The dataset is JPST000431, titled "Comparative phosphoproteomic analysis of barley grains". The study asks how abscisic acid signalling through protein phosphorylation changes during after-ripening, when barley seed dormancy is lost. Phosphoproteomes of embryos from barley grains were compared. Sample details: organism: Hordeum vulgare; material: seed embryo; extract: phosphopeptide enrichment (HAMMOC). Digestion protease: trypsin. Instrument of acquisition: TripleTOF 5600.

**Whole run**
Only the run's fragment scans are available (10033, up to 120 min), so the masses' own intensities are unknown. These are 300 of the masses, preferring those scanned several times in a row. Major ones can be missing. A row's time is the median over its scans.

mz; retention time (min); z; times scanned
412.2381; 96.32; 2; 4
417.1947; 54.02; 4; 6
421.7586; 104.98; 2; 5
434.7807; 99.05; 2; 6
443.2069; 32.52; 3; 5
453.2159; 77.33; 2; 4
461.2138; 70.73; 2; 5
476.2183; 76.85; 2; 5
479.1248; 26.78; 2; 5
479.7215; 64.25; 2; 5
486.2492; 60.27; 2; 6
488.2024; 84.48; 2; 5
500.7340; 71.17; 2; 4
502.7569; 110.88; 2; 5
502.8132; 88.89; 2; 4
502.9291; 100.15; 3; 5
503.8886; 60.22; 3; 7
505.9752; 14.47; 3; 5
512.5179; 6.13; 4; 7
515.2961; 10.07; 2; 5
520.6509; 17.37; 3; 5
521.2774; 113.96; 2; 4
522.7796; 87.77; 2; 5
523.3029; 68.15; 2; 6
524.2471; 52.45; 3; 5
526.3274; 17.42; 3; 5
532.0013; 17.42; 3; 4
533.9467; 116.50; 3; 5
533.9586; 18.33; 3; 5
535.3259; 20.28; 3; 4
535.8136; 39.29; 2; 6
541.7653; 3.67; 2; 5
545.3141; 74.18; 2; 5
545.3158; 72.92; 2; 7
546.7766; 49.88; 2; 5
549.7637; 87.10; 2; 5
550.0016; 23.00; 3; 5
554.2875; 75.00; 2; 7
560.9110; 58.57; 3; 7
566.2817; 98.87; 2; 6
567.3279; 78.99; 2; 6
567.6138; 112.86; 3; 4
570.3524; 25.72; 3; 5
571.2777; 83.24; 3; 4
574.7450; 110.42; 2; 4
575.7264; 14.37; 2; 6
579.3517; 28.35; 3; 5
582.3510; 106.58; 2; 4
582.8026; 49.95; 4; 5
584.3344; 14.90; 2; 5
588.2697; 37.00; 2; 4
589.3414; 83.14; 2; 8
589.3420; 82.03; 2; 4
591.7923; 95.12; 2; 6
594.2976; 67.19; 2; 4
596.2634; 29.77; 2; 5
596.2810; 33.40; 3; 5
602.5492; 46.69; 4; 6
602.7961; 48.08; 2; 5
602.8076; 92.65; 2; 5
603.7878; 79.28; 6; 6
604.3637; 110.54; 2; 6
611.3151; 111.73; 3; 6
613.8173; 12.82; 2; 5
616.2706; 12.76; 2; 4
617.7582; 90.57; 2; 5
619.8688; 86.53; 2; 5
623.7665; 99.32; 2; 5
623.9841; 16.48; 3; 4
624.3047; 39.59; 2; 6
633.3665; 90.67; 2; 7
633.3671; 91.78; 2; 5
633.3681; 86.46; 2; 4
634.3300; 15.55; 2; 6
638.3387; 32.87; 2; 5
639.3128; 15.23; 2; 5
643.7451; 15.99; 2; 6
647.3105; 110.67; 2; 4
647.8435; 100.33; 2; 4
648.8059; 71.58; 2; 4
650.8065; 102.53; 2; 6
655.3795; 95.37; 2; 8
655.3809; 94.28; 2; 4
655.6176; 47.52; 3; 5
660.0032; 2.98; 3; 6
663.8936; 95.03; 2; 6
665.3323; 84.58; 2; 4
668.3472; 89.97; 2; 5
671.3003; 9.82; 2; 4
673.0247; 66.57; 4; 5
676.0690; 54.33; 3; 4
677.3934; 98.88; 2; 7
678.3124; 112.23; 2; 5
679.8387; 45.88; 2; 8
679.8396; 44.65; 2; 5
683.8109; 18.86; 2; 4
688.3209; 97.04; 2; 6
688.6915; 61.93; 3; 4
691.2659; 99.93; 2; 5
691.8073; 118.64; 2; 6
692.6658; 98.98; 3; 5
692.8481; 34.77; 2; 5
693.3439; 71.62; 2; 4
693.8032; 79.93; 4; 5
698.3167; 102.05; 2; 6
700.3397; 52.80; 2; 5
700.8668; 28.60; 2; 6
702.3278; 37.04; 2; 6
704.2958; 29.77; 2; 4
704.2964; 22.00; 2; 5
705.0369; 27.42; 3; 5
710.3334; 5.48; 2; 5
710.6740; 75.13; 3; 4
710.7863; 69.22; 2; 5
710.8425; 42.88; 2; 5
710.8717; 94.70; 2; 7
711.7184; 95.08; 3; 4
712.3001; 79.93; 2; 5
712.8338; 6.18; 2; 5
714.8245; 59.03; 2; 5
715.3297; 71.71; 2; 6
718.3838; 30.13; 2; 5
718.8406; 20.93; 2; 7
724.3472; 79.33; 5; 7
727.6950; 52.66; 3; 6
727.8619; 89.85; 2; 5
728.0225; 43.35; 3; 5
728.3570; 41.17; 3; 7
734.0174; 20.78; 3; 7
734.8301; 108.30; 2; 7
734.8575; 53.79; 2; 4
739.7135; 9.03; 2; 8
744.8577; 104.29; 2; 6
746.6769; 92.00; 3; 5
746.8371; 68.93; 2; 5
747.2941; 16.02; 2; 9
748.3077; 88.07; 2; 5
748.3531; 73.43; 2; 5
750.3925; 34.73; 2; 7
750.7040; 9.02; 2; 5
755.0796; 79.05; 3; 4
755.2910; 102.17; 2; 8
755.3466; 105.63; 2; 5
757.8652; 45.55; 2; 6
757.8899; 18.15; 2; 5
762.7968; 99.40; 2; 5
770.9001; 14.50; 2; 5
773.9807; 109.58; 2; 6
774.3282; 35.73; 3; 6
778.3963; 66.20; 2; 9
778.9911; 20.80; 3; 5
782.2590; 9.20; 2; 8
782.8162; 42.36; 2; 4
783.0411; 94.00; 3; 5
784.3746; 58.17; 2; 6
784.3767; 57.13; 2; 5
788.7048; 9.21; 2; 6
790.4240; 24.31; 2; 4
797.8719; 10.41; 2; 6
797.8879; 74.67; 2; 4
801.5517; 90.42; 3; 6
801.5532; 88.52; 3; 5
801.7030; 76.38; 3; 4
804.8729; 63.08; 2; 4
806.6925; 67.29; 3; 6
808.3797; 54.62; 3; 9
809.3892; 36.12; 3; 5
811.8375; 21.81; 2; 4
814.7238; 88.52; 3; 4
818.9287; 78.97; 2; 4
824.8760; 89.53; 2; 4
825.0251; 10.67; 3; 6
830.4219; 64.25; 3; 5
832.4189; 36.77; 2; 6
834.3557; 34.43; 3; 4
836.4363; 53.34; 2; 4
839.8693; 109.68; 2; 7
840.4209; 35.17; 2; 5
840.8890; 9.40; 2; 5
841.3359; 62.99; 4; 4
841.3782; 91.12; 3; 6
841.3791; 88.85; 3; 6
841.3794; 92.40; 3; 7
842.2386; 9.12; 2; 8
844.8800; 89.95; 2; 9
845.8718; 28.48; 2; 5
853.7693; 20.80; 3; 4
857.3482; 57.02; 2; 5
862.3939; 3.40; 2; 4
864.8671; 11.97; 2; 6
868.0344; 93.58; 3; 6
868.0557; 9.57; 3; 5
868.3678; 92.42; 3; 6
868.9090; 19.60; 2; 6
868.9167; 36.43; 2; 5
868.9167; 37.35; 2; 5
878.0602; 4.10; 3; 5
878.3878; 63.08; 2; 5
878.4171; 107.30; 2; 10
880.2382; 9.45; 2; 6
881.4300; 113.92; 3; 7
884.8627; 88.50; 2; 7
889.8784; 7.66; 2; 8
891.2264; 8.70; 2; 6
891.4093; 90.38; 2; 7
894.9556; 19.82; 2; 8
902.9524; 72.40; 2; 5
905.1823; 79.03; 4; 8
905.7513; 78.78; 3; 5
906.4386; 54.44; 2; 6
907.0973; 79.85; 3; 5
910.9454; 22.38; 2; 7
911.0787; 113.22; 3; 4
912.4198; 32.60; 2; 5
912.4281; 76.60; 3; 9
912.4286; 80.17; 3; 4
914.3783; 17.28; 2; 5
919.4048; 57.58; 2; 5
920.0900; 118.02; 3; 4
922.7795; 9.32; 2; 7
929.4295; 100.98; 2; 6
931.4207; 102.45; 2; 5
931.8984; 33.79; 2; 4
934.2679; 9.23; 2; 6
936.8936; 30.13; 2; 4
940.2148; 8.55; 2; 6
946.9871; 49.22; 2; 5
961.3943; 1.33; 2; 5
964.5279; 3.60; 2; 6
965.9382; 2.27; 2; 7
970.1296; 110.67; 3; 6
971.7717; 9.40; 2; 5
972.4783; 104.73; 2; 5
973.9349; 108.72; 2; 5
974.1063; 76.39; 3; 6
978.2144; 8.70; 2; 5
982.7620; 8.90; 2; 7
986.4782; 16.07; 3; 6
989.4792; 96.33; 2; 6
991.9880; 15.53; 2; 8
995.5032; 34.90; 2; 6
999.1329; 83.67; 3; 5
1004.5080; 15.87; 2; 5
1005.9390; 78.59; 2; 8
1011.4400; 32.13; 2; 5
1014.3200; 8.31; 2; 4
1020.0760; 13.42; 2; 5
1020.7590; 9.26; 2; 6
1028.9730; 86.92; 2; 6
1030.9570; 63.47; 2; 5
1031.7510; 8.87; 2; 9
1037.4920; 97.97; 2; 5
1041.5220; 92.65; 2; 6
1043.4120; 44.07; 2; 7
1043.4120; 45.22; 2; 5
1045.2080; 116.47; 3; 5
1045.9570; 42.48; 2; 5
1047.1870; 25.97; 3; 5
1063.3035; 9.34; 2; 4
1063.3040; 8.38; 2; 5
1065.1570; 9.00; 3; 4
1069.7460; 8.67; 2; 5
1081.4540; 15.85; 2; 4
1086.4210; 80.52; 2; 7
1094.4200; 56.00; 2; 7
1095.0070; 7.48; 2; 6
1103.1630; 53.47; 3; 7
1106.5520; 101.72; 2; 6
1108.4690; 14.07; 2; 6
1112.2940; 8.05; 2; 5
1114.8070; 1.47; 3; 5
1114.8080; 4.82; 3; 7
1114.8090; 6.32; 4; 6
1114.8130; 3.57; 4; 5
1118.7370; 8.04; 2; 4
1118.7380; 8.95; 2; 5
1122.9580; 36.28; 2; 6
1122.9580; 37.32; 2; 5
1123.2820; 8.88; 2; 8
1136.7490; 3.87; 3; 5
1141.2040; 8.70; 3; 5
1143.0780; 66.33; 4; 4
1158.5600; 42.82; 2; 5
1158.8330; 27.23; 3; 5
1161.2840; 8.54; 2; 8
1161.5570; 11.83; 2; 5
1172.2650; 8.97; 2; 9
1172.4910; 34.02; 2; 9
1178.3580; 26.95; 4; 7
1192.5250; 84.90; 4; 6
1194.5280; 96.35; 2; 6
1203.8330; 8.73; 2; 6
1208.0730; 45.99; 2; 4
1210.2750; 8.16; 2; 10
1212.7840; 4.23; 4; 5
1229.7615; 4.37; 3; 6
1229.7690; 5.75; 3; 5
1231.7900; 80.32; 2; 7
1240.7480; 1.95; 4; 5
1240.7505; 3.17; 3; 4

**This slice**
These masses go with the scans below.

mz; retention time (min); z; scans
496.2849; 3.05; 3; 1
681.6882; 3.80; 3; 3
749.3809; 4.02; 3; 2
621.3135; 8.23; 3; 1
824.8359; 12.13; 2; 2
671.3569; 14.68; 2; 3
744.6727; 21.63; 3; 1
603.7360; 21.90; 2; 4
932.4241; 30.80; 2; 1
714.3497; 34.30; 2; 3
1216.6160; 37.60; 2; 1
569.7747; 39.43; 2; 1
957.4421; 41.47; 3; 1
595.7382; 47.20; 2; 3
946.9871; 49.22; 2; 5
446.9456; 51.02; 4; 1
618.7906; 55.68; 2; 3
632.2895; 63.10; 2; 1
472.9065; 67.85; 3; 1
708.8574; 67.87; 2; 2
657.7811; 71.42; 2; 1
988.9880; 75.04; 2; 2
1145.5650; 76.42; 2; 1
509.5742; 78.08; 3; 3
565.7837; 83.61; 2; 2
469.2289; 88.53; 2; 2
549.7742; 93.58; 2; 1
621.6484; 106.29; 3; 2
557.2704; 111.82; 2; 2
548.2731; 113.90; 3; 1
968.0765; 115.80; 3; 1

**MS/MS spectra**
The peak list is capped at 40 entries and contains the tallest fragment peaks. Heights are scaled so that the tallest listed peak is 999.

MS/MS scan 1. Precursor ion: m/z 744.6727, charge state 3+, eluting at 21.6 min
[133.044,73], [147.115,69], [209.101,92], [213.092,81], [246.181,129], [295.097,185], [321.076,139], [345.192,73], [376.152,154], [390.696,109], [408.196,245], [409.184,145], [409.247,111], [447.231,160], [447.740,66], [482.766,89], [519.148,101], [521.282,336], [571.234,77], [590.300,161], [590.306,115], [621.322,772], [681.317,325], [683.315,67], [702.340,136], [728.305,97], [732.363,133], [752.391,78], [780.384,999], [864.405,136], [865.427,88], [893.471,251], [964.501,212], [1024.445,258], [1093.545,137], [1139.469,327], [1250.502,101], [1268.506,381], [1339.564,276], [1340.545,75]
Best match: HAAQLC[+57.0215]VLAEDC[+57.0215]DQPDYVK, 99%
Identified fragments: {"133.044": "immonium C(cam)", "147.115": "y1", "209.101": "b2", "246.181": "y2", "376.152": "int(PDY)", "390.696": "b7(2+)", "408.196": "b4", "409.247": "y3", "447.231": "b8(2+)", "519.148": "int(DC[+57.0215]DQ)", "521.282": "b5", "621.322": "y5", "681.317": "b6", "732.363": "y6-NH3", "752.391": "a7", "780.384": "b7", "864.405": "y7", "893.471": "b8", "964.501": "b9", "1024.445": "y8", "1093.545": "b10", "1139.469": "y9", "1250.502": "y10-H2O", "1268.506": "y10", "1339.564": "y11"}

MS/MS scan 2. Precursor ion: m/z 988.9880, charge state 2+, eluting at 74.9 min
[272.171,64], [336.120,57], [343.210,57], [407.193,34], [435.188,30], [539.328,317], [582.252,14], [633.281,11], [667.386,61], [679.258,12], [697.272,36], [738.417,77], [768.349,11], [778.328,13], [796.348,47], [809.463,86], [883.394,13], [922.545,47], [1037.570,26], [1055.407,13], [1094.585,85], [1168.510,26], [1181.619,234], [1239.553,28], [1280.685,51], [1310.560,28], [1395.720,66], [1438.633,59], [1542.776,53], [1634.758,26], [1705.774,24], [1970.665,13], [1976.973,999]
Best match: YGDVFDVSGDLAAQPVAPR, 99%
Identified fragments: {"272.171": "y2", "336.120": "b3", "343.210": "y3", "407.193": "a4", "435.188": "b4", "539.328": "y5", "582.252": "b5", "667.386": "y6", "697.272": "b6", "738.417": "y7", "768.349": "a7", "778.328": "b7-H2O", "796.348": "b7", "809.463": "y8", "883.394": "b8", "922.545": "y9", "1037.570": "y10", "1094.585": "y11", "1168.510": "b11", "1181.619": "y12", "1239.553": "b12", "1280.685": "y13", "1395.720": "y14", "1438.633": "b14", "1542.776": "y15", "1634.758": "b16", "1705.774": "b17", "1976.973": "p"}

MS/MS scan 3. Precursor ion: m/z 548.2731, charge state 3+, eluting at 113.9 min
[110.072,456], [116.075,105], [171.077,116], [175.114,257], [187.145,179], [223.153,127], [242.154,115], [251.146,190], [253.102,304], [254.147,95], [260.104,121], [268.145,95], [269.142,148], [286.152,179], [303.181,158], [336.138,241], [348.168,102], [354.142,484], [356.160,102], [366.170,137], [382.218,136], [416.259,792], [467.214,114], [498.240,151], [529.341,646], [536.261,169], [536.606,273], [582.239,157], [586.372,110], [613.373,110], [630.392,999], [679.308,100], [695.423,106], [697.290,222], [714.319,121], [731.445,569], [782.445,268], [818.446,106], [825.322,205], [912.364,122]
Best match: TDHLDDQSTTLLQR, 99%
Identified fragments: {"110.072": "immonium H", "286.152": "y2-NH3", "303.181": "y2", "354.142": "b3", "416.259": "y3", "529.341": "y4", "613.373": "y5-NH3", "630.392": "y5", "697.290": "b6", "731.445": "y6", "825.322": "b7", "912.364": "b8"}

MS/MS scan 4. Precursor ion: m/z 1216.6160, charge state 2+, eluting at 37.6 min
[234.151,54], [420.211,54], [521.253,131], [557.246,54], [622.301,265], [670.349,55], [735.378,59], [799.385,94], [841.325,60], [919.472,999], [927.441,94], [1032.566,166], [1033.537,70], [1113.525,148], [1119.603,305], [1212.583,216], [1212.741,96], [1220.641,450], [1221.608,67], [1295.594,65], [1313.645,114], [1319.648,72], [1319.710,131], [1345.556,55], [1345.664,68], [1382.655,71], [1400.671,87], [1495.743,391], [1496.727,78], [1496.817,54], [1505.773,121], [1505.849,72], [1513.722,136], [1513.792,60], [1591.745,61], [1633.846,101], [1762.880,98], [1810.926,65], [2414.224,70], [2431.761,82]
Best match: VGAEAELEQWVTSLPSLTTGESK, 99%
Identified fragments: {"420.211": "y4", "521.253": "y5", "557.246": "b6", "622.301": "y6", "670.349": "b7", "735.378": "y7", "799.385": "b8", "919.472": "y9", "927.441": "b9", "1032.566": "y10", "1113.525": "b10", "1119.603": "y11", "1212.583": "b11", "1220.641": "y12", "1313.645": "b12", "1319.710": "y13", "1382.655": "b13-H2O", "1400.671": "b13", "1495.743": "b14-H2O", "1496.727": "b14-NH3", "1505.773": "y14", "1633.846": "y15", "1762.880": "y16", "1810.926": "b17"}

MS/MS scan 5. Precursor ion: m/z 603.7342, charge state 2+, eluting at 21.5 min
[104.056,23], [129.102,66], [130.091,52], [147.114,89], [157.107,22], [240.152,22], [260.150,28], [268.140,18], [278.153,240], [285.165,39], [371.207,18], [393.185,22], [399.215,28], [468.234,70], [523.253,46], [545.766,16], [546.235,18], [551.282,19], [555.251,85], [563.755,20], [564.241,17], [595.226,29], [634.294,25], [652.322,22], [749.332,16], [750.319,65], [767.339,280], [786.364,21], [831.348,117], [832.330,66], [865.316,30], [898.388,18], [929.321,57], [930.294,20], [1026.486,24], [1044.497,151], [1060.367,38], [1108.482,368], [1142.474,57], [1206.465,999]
Best match: RQNS[+79.9663]M[+15.9949]TDMK, 90%; else RQNSM[+15.9949]T[+79.9663]DMK, 10%
The site of the modification is ambiguous.
Identified fragments, assuming the first: {"104.056": "immonium M", "129.102": "y1-H2O", "147.114": "y1", "268.140": "b2-NH3", "278.153": "y2", "285.165": "b2", "393.185": "y3", "399.215": "b3", "468.234": "b4-H3PO4", "595.226": "p-NH3(2+)", "831.348": "b7-H3PO4", "929.321": "b7", "1060.367": "b8", "1206.465": "p"}

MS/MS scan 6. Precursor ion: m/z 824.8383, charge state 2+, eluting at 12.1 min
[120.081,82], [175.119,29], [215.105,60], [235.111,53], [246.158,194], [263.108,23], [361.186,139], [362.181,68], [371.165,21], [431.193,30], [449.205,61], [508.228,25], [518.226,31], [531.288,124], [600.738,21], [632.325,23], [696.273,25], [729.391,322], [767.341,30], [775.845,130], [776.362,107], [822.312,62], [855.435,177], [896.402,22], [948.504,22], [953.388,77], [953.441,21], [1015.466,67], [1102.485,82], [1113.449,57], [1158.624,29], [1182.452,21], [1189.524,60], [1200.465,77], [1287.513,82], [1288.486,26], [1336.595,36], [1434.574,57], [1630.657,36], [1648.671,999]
Best match: VDFSSC[+57.0215]GS[+79.9663]PTGLDAR, 99%
Identified fragments: {"120.081": "immonium F", "175.119": "y1", "215.105": "b2", "246.158": "y2", "361.186": "y3", "431.193": "b4-H2O", "449.205": "b4", "508.228": "y10-H3PO4(2+)", "518.226": "b5-H2O", "531.288": "y5", "600.738": "y11(2+)", "632.325": "y6", "696.273": "b6", "729.391": "y7", "775.845": "p-H3PO4(2+)", "822.312": "b8-H3PO4", "855.435": "y9-H3PO4", "896.402": "y8", "1015.466": "y10-H3PO4", "1102.485": "y11-H3PO4", "1113.449": "y10", "1182.452": "y11-H2O", "1189.524": "y12-H3PO4", "1200.465": "y11", "1287.513": "y12", "1288.486": "b12", "1336.595": "y13-H3PO4", "1434.574": "y13", "1648.671": "p"}

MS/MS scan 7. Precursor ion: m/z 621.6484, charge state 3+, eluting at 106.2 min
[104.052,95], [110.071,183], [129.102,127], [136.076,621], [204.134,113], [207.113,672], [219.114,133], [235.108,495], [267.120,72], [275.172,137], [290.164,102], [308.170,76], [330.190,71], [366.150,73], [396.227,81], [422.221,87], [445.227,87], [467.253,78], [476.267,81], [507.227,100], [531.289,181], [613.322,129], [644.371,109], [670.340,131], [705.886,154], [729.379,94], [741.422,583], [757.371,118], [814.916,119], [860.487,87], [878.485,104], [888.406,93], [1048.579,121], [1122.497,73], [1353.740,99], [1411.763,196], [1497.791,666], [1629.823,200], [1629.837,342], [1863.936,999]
Best match: AYMSGPAHGIHPLANAAGK, 99%
Identified fragments: {"104.052": "immonium M", "110.071": "immonium H", "129.102": "y1-H2O", "136.076": "immonium Y", "204.134": "y2", "207.113": "a2", "235.108": "b2", "275.172": "y3", "308.170": "int(HGI)", "366.150": "b3", "396.227": "int(PLAN)", "445.227": "int(HGIH)", "531.289": "y6", "613.322": "int(PAHGIH)", "644.371": "y7", "705.886": "y15(2+)", "741.422": "y8", "814.916": "y17(2+)", "878.485": "y9", "1048.579": "y11", "1122.497": "b11", "1353.740": "y14", "1497.791": "y16"}

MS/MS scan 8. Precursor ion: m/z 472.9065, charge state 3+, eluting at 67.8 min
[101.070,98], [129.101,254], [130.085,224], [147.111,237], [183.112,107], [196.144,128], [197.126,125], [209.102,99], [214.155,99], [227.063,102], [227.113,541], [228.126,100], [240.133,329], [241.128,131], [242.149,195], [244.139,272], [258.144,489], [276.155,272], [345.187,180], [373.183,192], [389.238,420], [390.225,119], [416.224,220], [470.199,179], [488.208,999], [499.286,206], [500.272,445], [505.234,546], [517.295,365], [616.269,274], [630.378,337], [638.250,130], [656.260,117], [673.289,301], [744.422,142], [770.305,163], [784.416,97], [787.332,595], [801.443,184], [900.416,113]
Best match: SREDQGNIQIEK, 99%
Identified fragments: {"101.070": "immonium Q", "129.101": "y1-H2O", "130.085": "y1-NH3", "147.111": "y1", "214.155": "int(IQ-CO)", "227.113": "b2-NH3", "242.149": "int(IQ)", "244.139": "b2", "258.144": "y2-H2O", "276.155": "y2", "345.187": "a3", "373.183": "b3", "389.238": "y3", "470.199": "b4-H2O", "488.208": "b4", "499.286": "y4-H2O", "500.272": "y4-NH3", "517.295": "y4", "616.269": "b5", "630.378": "y5", "656.260": "b6-NH3", "673.289": "b6", "744.422": "y6", "770.305": "b7-NH3", "784.416": "y7-NH3", "787.332": "b7", "801.443": "y7", "900.416": "b8"}

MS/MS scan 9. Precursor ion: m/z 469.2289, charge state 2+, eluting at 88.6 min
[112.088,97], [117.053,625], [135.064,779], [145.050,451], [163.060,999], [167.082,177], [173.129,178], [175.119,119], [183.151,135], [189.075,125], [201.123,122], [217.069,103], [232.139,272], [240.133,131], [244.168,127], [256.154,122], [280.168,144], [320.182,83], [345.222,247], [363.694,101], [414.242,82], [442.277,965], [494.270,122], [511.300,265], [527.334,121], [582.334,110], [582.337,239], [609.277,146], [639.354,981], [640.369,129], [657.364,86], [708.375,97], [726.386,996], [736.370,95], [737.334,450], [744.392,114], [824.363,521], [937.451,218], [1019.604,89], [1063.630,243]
Best match: LSGAS[+79.9663]PLGR, 99%
Identified fragments: {"112.088": "immonium R-NH3", "173.129": "a2", "175.119": "y1", "201.123": "b2", "232.139": "y2", "240.133": "b3-H2O", "256.154": "y5-H3PO4(2+)", "320.182": "y7-H3PO4(2+)", "345.222": "y3", "363.694": "y8-H3PO4(2+)", "442.277": "y4", "511.300": "y5-H3PO4", "582.334": "y6-H3PO4", "609.277": "y5", "639.354": "y7-H3PO4", "726.386": "y8-H3PO4", "737.334": "y7", "824.363": "y8", "937.451": "p"}

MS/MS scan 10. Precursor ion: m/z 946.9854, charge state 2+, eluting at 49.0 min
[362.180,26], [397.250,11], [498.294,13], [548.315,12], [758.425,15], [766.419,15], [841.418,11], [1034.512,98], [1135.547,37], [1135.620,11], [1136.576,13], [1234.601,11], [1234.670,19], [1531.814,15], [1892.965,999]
Best match: YPTPSLVTPPEYASVGSK, 60%
Identified fragments: {"766.419": "y15(2+)", "1034.512": "y10", "1135.547": "y11", "1531.814": "y15", "1892.965": "p"}

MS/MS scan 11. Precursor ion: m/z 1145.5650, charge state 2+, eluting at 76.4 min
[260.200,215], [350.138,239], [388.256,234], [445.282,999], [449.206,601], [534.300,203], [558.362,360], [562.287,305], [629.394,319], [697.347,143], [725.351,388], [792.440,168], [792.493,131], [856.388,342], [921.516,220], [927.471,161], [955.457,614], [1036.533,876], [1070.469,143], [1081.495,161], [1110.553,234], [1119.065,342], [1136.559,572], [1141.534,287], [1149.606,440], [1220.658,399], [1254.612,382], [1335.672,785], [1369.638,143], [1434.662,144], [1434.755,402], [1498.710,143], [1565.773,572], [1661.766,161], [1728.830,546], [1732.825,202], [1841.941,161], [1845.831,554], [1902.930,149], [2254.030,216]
Best match: GYEVLYMVDAIDEYAIGQLK, 50%; else GYEVIYMVDAIDEYAIGQLK, 50%
The I/L forms fit the peaks equally well.
Identified fragments, assuming the first: {"260.200": "y2", "350.138": "b3", "388.256": "y3", "445.282": "y4", "449.206": "b4", "558.362": "y5", "562.287": "b5", "629.394": "y6", "725.351": "b6", "856.388": "b7", "921.516": "y8", "927.471": "a8", "955.457": "b8", "1036.533": "y9", "1070.469": "b9", "1136.559": "p-H2O(2+)", "1141.534": "b10", "1149.606": "y10", "1220.658": "y11", "1254.612": "b11", "1335.672": "y12", "1369.638": "b12", "1434.755": "y13", "1565.773": "y14", "1661.766": "b14", "1728.830": "y15", "1841.941": "y16", "1845.831": "b16"}

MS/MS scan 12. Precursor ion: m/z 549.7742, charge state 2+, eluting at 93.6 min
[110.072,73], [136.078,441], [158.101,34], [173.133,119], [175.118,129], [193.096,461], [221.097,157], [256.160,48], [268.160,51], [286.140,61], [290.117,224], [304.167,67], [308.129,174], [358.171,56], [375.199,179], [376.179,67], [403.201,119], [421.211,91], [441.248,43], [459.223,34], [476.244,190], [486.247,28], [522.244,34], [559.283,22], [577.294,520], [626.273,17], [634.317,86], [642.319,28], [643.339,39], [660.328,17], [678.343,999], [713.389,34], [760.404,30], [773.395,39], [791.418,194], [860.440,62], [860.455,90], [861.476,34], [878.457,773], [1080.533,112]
Best match: GYSLTTTAER, 99%
Identified fragments: {"136.078": "immonium Y", "175.118": "y1", "193.096": "a2", "290.117": "b3-H2O", "304.167": "y2", "308.129": "b3", "358.171": "y3-NH3", "375.199": "y3", "403.201": "b4-H2O", "421.211": "b4", "459.223": "y4-NH3", "476.244": "y4", "559.283": "y5-H2O", "577.294": "y5", "660.328": "y6-H2O", "678.343": "y6", "791.418": "y7", "860.440": "y8-H2O", "878.457": "y8"}

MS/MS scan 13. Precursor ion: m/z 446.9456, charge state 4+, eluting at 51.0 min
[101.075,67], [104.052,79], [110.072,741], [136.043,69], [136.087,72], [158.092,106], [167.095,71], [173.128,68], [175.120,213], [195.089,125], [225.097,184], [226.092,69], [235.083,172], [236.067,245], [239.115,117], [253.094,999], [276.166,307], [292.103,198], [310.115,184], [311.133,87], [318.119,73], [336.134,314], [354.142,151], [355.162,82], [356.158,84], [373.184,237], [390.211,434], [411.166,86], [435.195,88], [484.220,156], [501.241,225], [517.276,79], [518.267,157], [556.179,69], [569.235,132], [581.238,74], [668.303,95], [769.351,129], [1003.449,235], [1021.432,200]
Best match: DHTVSATHGDMDQNTR, 90%
Identified fragments: {"104.052": "immonium M", "110.072": "immonium H", "158.092": "y1-NH3", "175.120": "y1", "195.089": "int(HG)", "225.097": "a2", "235.083": "b2-H2O", "239.115": "int(HT)", "253.094": "b2", "276.166": "y2", "310.115": "int(HGD)", "336.134": "b3-H2O", "354.142": "b3", "373.184": "y3-NH3", "390.211": "y3", "411.166": "int(THGD)", "435.195": "b4-H2O", "501.241": "y4-NH3", "518.267": "y4", "1021.432": "b10"}

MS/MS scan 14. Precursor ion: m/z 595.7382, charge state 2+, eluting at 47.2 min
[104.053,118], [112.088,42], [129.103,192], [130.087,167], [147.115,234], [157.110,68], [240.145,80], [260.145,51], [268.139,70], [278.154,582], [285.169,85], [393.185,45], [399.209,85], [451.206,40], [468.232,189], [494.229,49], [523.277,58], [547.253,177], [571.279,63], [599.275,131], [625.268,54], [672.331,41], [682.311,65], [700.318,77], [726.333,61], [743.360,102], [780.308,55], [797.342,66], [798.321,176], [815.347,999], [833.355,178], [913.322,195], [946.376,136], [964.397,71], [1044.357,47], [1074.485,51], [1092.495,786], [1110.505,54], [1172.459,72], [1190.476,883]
Against scan 5, this peptide measures about 15.99 Da lighter. Recurring here: that scan's b2, b3, y1, y2 and y3. Shifted by that mass: that scan's b7 to 913.322, b8 to 1044.357.
Best match: RQNS[+79.9663]MTDMK, 99%
Identified fragments: {"104.053": "immonium M", "112.088": "immonium R-NH3", "129.103": "y1-H2O", "130.087": "y1-NH3", "147.115": "y1", "260.145": "y2-H2O", "268.139": "b2-NH3", "278.154": "y2", "285.169": "b2", "393.185": "y3", "399.209": "b3", "468.232": "b4-H3PO4", "494.229": "y4", "599.275": "b5-H3PO4", "625.268": "y5", "700.318": "b6-H3PO4", "815.347": "b7-H3PO4", "913.322": "b7", "946.376": "b8-H3PO4", "1044.357": "b8", "1190.476": "p"}

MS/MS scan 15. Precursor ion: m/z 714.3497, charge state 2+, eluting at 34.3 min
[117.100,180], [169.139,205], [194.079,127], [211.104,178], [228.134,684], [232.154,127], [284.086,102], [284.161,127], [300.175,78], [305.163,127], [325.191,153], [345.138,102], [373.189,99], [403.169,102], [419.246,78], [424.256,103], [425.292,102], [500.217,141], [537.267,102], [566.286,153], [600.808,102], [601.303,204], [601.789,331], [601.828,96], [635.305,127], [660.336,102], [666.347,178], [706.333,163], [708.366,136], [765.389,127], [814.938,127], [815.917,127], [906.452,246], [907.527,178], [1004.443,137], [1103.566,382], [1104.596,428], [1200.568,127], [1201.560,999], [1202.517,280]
Best match: VQPVSLAS[+79.9663]FNSAK, 60%; else VQPVSLASFNS[+79.9663]AK, 20%; else VQPVS[+79.9663]LASFNSAK, 5%
The site of the modification is ambiguous.
Identified fragments, assuming the first: {"211.104": "b2-NH3", "228.134": "b2", "284.161": "int(PVS)", "325.191": "b3", "424.256": "b4", "566.286": "y5", "635.305": "y6-H3PO4", "1004.443": "y9", "1200.568": "y11"}

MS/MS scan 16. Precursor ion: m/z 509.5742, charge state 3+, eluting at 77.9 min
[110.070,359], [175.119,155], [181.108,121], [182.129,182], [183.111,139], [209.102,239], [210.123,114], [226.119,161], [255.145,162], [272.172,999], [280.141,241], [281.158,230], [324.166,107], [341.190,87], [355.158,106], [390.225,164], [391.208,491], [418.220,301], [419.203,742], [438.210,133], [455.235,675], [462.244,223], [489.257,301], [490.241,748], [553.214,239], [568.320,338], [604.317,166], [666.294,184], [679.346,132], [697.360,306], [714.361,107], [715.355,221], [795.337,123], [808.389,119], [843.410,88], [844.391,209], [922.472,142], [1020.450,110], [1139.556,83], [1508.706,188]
Best match: QVAHAPQELNS[+79.9663]PR, 99%
Identified fragments: {"110.070": "immonium H", "175.119": "y1", "181.108": "int(AH-CO)", "209.102": "int(AH)", "210.123": "b2-H2O", "226.119": "int(PQ)", "255.145": "y2-NH3", "272.172": "y2", "280.141": "int(AHA)", "281.158": "b3-H2O", "341.190": "y3-H3PO4", "355.158": "int(PQE)", "418.220": "b4-H2O", "419.203": "b4-NH3", "455.235": "y4-H3PO4", "489.257": "b5-H2O", "490.241": "b5-NH3", "553.214": "y4", "568.320": "y5-H3PO4", "604.317": "b6", "666.294": "y5", "697.360": "y6-H3PO4", "714.361": "b7-H2O", "715.355": "b7-NH3", "795.337": "y6", "843.410": "b8-H2O", "844.391": "b8-NH3", "922.472": "y8-H3PO4", "1020.450": "y8"}

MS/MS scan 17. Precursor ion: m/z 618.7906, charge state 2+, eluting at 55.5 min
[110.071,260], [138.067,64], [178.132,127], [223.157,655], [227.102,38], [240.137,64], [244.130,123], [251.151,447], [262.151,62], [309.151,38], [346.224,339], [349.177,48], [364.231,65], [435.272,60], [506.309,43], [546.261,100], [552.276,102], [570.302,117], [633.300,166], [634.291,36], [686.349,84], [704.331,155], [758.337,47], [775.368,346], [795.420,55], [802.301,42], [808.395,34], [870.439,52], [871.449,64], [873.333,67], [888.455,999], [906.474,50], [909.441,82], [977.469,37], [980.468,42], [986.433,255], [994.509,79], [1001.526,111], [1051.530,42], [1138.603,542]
Best match: HILAASGS[+79.9663]ASSR, 65%; else HILAASGSAS[+79.9663]SR, 20%; else HILAAS[+79.9663]GSASSR, 10%
The site of the modification is ambiguous.
Identified fragments, assuming the first: {"110.071": "immonium H", "223.157": "a2", "251.151": "b2", "262.151": "y2", "346.224": "b3-H2O", "349.177": "y3", "364.231": "b3", "435.272": "b4", "506.309": "b5", "546.261": "y6-H3PO4", "633.300": "y7-H3PO4", "704.331": "y8-H3PO4", "775.368": "y9-H3PO4", "802.301": "y8", "873.333": "y9", "888.455": "y10-H3PO4", "986.433": "y10", "1001.526": "y11-H3PO4"}

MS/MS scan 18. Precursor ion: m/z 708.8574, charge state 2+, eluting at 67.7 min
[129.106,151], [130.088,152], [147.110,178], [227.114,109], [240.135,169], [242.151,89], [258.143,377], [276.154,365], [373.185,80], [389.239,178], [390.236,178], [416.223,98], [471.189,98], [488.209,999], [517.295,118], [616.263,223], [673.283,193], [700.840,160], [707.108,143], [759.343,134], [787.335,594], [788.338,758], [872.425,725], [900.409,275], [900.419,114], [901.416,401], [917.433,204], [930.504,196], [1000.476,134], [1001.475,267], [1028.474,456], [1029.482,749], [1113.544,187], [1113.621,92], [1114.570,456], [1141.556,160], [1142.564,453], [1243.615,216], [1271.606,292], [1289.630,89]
The same neutral mass as scan 8, at another charge and at about the same time. Recurring here: that scan's b4, b5, b6, b7, b8, y2, y3 and y4.
Best match: SREDQGNIQIEK, 99%
Identified fragments: {"130.088": "y1-NH3", "227.114": "b2-NH3", "258.143": "y2-H2O", "276.154": "y2", "373.185": "b3", "389.239": "y3", "471.189": "b4-NH3", "488.209": "b4", "517.295": "y4", "616.263": "b5", "673.283": "b6", "787.335": "b7", "872.425": "a8", "900.419": "b8", "1000.476": "a9", "1028.474": "b9", "1141.556": "b10"}

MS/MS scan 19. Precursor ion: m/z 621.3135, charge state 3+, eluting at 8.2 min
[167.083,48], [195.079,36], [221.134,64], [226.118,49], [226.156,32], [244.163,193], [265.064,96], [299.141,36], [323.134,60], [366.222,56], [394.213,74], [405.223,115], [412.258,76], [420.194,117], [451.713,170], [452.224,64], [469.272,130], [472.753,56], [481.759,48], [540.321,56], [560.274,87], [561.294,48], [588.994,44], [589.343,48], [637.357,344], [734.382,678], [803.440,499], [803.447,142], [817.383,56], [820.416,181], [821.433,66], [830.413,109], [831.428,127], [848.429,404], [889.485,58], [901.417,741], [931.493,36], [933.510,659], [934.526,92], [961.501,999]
Best match: TFRPGTTSLPS[+79.9663]PAGPAPK, 90%
Identified fragments: {"226.118": "int(PAG)", "226.156": "y2-H2O", "244.163": "y2", "405.223": "b3", "412.258": "y4", "469.272": "y5", "472.753": "b9-NH3(2+)", "540.321": "y6", "637.357": "y7", "803.440": "y9-H3PO4", "830.413": "b8-H2O", "848.429": "b8", "901.417": "y9", "933.510": "a9", "961.501": "b9"}

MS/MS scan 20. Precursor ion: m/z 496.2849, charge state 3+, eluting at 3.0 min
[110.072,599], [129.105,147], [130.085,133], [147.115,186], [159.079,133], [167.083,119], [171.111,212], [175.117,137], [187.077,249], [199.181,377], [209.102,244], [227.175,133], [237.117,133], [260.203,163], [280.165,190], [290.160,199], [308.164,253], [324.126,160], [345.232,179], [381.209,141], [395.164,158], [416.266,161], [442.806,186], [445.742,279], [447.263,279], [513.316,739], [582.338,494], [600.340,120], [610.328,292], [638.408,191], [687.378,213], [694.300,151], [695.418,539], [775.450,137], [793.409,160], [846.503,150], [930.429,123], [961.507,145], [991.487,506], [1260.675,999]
Best match: IIGELDAHAVHAIK, 99%
Identified fragments: {"110.072": "immonium H", "130.085": "y1-NH3", "147.115": "y1", "199.181": "a2", "227.175": "b2", "395.164": "int(DAHA)", "638.408": "y6", "687.378": "y13(2+)", "775.450": "y7", "846.503": "y8", "961.507": "y9", "1260.675": "y12"}

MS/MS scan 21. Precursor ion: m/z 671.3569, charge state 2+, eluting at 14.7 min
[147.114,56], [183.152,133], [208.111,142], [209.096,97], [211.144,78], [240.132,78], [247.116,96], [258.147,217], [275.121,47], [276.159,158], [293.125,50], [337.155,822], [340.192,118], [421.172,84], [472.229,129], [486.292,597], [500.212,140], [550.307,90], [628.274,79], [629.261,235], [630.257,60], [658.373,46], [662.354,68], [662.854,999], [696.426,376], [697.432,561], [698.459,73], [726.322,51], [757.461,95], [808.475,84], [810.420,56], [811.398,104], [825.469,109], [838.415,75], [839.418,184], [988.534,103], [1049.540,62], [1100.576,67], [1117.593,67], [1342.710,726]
Best match: QPQYEPLPIEK, 99%
Identified fragments: {"147.114": "y1", "208.111": "b2-H2O", "211.144": "int(PL)", "258.147": "y2-H2O", "276.159": "y2", "337.155": "b3-NH3", "421.172": "int(QYE)", "486.292": "y4", "500.212": "b4-NH3", "628.274": "b5-H2O", "629.261": "b5-NH3", "662.354": "p-H2O(2+)", "662.854": "p-NH3(2+)", "696.426": "y6", "726.322": "b6-NH3", "825.469": "y7", "838.415": "b7-H2O", "988.534": "y8", "1049.540": "b9-NH3"}

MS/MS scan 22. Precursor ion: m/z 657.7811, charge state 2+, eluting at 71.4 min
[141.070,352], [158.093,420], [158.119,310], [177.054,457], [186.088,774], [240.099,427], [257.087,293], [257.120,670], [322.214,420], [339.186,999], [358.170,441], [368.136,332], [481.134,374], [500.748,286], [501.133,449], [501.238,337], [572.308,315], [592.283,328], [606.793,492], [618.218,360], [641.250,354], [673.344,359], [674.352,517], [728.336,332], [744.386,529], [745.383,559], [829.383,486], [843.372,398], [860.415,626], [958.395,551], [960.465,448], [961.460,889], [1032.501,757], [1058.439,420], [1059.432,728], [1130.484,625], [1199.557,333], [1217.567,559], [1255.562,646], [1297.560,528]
Best match: NAATDATGS[+79.9663]EGLK, 90%; else NAATDAT[+79.9663]GSEGLK, 10%
The site of the modification is ambiguous.
Identified fragments, assuming the first: {"158.093": "a2", "186.088": "b2", "240.099": "b3-NH3", "257.120": "b3", "358.170": "b4", "572.308": "y6-H3PO4", "673.344": "y7-H3PO4", "744.386": "y8-H3PO4", "960.465": "y10-H3PO4", "1058.439": "y10"}

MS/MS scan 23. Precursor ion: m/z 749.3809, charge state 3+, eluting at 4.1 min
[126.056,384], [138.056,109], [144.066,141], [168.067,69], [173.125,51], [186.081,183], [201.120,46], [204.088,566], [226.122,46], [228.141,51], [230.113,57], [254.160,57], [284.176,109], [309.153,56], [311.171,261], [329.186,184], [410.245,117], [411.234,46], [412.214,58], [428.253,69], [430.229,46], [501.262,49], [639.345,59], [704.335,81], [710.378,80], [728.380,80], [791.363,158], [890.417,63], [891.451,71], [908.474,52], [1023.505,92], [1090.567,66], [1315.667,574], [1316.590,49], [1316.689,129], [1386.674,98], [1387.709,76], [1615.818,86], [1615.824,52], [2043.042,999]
Best match: GAVTVTQAPGATVVSYQEHK plus O-linked sugar of composition HexNAc1 (+203.079 Da), site not determined, 90%
Identified fragments: {"138.056": "oxonium HexNAc fragment", "144.066": "oxonium HexNAc fragment", "168.067": "oxonium HexNAc-2H2O", "204.088": "oxonium HexNAc", "226.122": "int(APG)", "230.113": "int(TQ)", "284.176": "y2", "311.171": "b4-H2O", "329.186": "b4", "410.245": "b5-H2O", "428.253": "b5", "430.229": "int(TVTQ)", "639.345": "b7-H2O", "704.335": "y5", "710.378": "b8-H2O", "728.380": "b8", "791.363": "y6", "908.474": "y17(2+)", "1090.567": "y9", "1315.667": "y12", "1386.674": "y13", "1615.818": "y15", "2043.042": "Y0"}

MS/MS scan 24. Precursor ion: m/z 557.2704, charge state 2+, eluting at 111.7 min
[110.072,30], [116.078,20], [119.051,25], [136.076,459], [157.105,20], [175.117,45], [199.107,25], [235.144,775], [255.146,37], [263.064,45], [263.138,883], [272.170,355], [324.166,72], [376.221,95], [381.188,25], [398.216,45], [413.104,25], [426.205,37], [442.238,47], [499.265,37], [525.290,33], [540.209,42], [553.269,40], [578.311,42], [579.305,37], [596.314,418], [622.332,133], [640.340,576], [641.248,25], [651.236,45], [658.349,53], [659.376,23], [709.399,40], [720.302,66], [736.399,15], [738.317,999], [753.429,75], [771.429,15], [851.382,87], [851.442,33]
Best match: VYIPTTS[+79.9663]PR, 90%; else VYIPTT[+79.9663]SPR, 10%
The site of the modification is ambiguous.
Identified fragments, assuming the first: {"136.076": "immonium Y", "175.117": "y1", "199.107": "int(PT)", "235.144": "a2", "255.146": "y2-NH3", "263.138": "b2", "272.170": "y2", "376.221": "b3", "426.205": "y7(2+)", "442.238": "y4-H3PO4", "540.209": "y4", "640.340": "y6-H3PO4", "720.302": "y6-H2O", "738.317": "y6", "753.429": "y7-H3PO4", "851.382": "y7"}

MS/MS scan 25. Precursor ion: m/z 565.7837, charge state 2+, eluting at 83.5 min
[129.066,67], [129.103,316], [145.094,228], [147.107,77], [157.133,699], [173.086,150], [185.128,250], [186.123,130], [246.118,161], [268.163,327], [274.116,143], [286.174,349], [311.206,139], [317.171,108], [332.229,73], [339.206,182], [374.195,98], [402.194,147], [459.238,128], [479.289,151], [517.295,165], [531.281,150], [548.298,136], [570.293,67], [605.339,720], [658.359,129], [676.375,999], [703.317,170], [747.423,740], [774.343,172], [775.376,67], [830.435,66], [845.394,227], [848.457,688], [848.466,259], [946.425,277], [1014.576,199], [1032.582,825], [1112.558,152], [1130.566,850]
Best match: ALTAAGS[+79.9663]FGKK, 99%
Identified fragments: {"129.066": "int(AG)", "129.103": "y1-H2O", "157.133": "a2", "185.128": "b2", "186.123": "int(GK)", "268.163": "b3-H2O", "286.174": "b3", "332.229": "y3", "339.206": "b4-H2O", "479.289": "y4", "605.339": "y6-H3PO4", "676.375": "y7-H3PO4", "703.317": "y6", "747.423": "y8-H3PO4", "774.343": "y7", "845.394": "y8", "848.466": "y9-H3PO4", "946.425": "y9"}

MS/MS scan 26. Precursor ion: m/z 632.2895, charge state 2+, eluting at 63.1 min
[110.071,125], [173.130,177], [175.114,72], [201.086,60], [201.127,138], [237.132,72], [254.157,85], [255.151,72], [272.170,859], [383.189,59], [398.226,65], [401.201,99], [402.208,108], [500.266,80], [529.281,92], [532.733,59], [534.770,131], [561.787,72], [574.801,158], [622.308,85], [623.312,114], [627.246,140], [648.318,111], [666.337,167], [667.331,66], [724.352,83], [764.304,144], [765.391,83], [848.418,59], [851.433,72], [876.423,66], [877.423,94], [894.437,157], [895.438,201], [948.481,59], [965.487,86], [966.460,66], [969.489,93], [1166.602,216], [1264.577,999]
Best match: SLAEVHSTS[+79.9663]PR, 95%
Identified fragments: {"110.071": "immonium H", "173.130": "a2", "201.086": "int(AE)", "237.132": "int(VH)", "254.157": "y2-H2O", "272.170": "y2", "383.189": "b4-H2O", "401.201": "b4", "500.266": "b5", "627.246": "y5", "724.352": "b7", "764.304": "y6", "765.391": "y7-H3PO4"}

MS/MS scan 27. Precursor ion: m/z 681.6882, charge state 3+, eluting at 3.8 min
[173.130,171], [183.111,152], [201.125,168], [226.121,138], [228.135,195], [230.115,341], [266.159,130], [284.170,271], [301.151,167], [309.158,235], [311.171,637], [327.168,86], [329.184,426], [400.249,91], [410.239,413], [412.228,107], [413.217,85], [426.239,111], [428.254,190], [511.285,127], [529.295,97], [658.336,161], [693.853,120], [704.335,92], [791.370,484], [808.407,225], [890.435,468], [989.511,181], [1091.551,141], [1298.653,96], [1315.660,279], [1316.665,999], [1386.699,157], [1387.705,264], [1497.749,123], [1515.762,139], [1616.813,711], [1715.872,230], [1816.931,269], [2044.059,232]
Best match: GAVTVTQAPGATVVSYQEHK, 99%
Identified fragments: {"183.111": "int(VT-H2O)", "201.125": "int(VT)", "226.121": "int(APG)", "228.135": "b3", "230.115": "int(TQ)", "266.159": "y2-H2O", "284.170": "y2", "301.151": "int(TQA)", "311.171": "b4-H2O", "327.168": "int(PGAT)", "329.184": "b4", "410.239": "b5-H2O", "413.217": "y3", "428.254": "b5", "511.285": "b6-H2O", "529.295": "b6", "658.336": "y12(2+)", "693.853": "y13(2+)", "704.335": "y5", "791.370": "y6", "808.407": "y15(2+)", "890.435": "y7", "989.511": "y8", "1298.653": "y12-NH3", "1315.660": "y12", "1386.699": "y13", "1387.705": "y13+i", "1497.749": "y14-NH3"}

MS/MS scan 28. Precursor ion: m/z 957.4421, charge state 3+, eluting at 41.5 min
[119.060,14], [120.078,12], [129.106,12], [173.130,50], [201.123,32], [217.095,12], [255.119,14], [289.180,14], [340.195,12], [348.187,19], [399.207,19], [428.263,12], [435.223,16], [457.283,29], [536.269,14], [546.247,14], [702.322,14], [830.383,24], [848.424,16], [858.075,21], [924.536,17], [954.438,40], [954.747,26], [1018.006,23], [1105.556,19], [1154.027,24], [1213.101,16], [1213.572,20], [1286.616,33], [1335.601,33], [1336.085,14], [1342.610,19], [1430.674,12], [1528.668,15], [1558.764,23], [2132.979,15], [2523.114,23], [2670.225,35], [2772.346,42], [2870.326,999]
Best match: TVFSESSPELHGAPMYDS[+79.9663]ERIPAAAK, 90%
Identified fragments: {"120.078": "immonium F", "173.130": "a2", "201.123": "b2", "348.187": "b3", "428.263": "y8(2+)", "435.223": "b4", "457.283": "y5", "546.247": "b5-H2O", "848.424": "y16-H3PO4(2+)", "924.536": "y9-H3PO4", "1018.006": "y19-H3PO4(2+)", "1154.027": "y21(2+)", "1286.616": "y24-H3PO4(2+)", "1335.601": "y24(2+)", "1342.610": "b13", "1528.668": "y13", "1558.764": "y15-H3PO4", "2132.979": "y19", "2523.114": "y23", "2670.225": "y24"}

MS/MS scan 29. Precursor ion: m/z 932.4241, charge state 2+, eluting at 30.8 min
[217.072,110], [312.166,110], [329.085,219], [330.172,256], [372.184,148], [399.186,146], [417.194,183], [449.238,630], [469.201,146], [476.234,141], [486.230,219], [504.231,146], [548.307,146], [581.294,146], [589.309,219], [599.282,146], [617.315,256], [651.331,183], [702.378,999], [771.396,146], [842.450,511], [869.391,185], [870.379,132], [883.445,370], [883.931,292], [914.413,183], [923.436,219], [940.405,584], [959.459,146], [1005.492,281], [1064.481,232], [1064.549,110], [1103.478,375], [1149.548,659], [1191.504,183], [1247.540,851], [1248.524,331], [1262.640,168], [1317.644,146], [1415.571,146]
Best match: TDLSSLGSYAS[+79.9663]PGVSGSAK, 99%
Identified fragments: {"330.172": "b3", "399.186": "b4-H2O", "417.194": "b4", "449.238": "y5", "476.234": "a5", "504.231": "b5", "548.307": "y6", "617.315": "b6", "702.378": "y8", "771.396": "y9-H3PO4", "842.450": "y10-H3PO4", "869.391": "y9", "883.445": "p-H3PO4(2+)", "940.405": "y10", "1005.492": "y11-H3PO4", "1064.481": "b11-H3PO4", "1103.478": "y11", "1149.548": "y13-H3PO4", "1247.540": "y13", "1262.640": "y14-H3PO4", "1317.644": "b14-H3PO4"}

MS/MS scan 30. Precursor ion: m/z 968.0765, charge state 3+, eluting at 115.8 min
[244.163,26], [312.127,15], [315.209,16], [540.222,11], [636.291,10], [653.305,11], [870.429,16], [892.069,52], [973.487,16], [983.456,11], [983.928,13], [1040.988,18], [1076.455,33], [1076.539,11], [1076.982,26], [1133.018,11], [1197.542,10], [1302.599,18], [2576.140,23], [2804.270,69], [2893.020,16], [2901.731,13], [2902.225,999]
Best match: MPS[+79.9663]QNIADESNVSHDSHEETAVEAPK, 90%
Identified fragments: {"244.163": "y2", "315.209": "y3", "540.222": "b5-H3PO4", "653.305": "b6-H3PO4", "973.487": "y9", "983.456": "y18(2+)", "1076.455": "y20(2+)", "1133.018": "y21(2+)", "2576.140": "y24-H3PO4", "2902.225": "p"}

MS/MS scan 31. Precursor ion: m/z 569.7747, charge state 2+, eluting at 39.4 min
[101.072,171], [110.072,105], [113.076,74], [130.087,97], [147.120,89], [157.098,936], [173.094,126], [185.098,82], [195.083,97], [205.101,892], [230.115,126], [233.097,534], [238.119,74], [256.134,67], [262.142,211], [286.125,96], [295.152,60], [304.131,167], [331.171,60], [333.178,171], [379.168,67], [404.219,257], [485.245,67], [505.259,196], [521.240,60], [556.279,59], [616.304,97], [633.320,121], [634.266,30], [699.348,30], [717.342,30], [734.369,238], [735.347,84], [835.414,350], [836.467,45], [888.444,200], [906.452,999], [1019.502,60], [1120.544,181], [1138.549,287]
Best match: TMATTQTAADK, 99%
Identified fragments: {"101.072": "immonium Q", "130.087": "y1-NH3", "205.101": "a2", "230.115": "int(TQ)", "233.097": "b2", "262.142": "y2", "286.125": "b3-H2O", "304.131": "b3", "333.178": "y3", "404.219": "y4", "505.259": "y5", "616.304": "y6-NH3", "633.320": "y6", "717.342": "y7-NH3", "734.369": "y7", "735.347": "b7", "835.414": "y8", "888.444": "y9-H2O", "906.452": "y9", "1019.502": "y10-H2O", "1138.549": "p"}

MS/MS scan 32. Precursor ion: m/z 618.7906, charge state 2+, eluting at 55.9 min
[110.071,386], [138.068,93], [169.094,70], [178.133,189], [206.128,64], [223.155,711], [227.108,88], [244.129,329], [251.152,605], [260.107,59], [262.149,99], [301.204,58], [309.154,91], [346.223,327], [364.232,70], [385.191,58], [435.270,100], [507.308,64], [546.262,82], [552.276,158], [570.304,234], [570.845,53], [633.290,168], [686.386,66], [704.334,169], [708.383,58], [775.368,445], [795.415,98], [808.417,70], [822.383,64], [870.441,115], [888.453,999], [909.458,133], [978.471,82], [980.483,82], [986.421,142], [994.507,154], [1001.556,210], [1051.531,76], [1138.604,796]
Best match: HILAASGSAS[+79.9663]SR, 65%; else HILAASGS[+79.9663]ASSR, 20%; else HILAAS[+79.9663]GSASSR, 5%
The site of the modification is ambiguous.
Identified fragments, assuming the first: {"110.071": "immonium H", "223.155": "a2", "251.152": "b2", "262.149": "y2", "346.223": "b3-H2O", "364.232": "b3", "435.270": "b4", "546.262": "y6-H3PO4", "633.290": "y7-H3PO4", "704.334": "y8-H3PO4", "775.368": "y9-H3PO4", "808.417": "b9", "888.453": "y10-H3PO4", "986.421": "y10"}

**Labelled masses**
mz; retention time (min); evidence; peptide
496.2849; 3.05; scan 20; IIGELDAHAVHAIK
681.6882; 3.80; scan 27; GAVTVTQAPGATVVSYQEHK
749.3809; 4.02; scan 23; GAVTVTQAPGATVVSYQEHK plus O-linked sugar of composition HexNAc1 (+203.079 Da), site not determined
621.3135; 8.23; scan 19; TFRPGTTSLPS[+79.9663]PAGPAPK
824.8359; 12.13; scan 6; VDFSSC[+57.0215]GS[+79.9663]PTGLDAR
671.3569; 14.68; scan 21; QPQYEPLPIEK
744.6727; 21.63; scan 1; HAAQLC[+57.0215]VLAEDC[+57.0215]DQPDYVK
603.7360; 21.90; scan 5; RQNS[+79.9663]M[+15.9949]TDMK (site uncertain)
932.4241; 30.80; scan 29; TDLSSLGSYAS[+79.9663]PGVSGSAK
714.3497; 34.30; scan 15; VQPVSLAS[+79.9663]FNSAK (site uncertain)
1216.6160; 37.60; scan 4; VGAEAELEQWVTSLPSLTTGESK
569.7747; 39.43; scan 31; TMATTQTAADK
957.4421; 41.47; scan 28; TVFSESSPELHGAPMYDS[+79.9663]ERIPAAAK
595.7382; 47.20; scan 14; RQNS[+79.9663]MTDMK
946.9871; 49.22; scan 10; YPTPSLVTPPEYASVGSK (uncertain)
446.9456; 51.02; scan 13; DHTVSATHGDMDQNTR
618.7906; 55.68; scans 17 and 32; HILAASGSAS[+79.9663]SR (site uncertain)
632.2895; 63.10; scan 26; SLAEVHSTS[+79.9663]PR
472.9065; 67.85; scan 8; SREDQGNIQIEK
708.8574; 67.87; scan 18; SREDQGNIQIEK
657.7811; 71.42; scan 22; NAATDATGS[+79.9663]EGLK (site uncertain)
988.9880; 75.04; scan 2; YGDVFDVSGDLAAQPVAPR
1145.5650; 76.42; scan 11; GYEVLYMVDAIDEYAIGQLK (I or L uncertain)
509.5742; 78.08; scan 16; QVAHAPQELNS[+79.9663]PR
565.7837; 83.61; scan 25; ALTAAGS[+79.9663]FGKK
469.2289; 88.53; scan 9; LSGAS[+79.9663]PLGR
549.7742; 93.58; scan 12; GYSLTTTAER
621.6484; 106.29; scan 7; AYMSGPAHGIHPLANAAGK
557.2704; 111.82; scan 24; VYIPTTS[+79.9663]PR (site uncertain)
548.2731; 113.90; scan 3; TDHLDDQSTTLLQR
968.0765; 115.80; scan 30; MPS[+79.9663]QNIADESNVSHDSHEETAVEAPK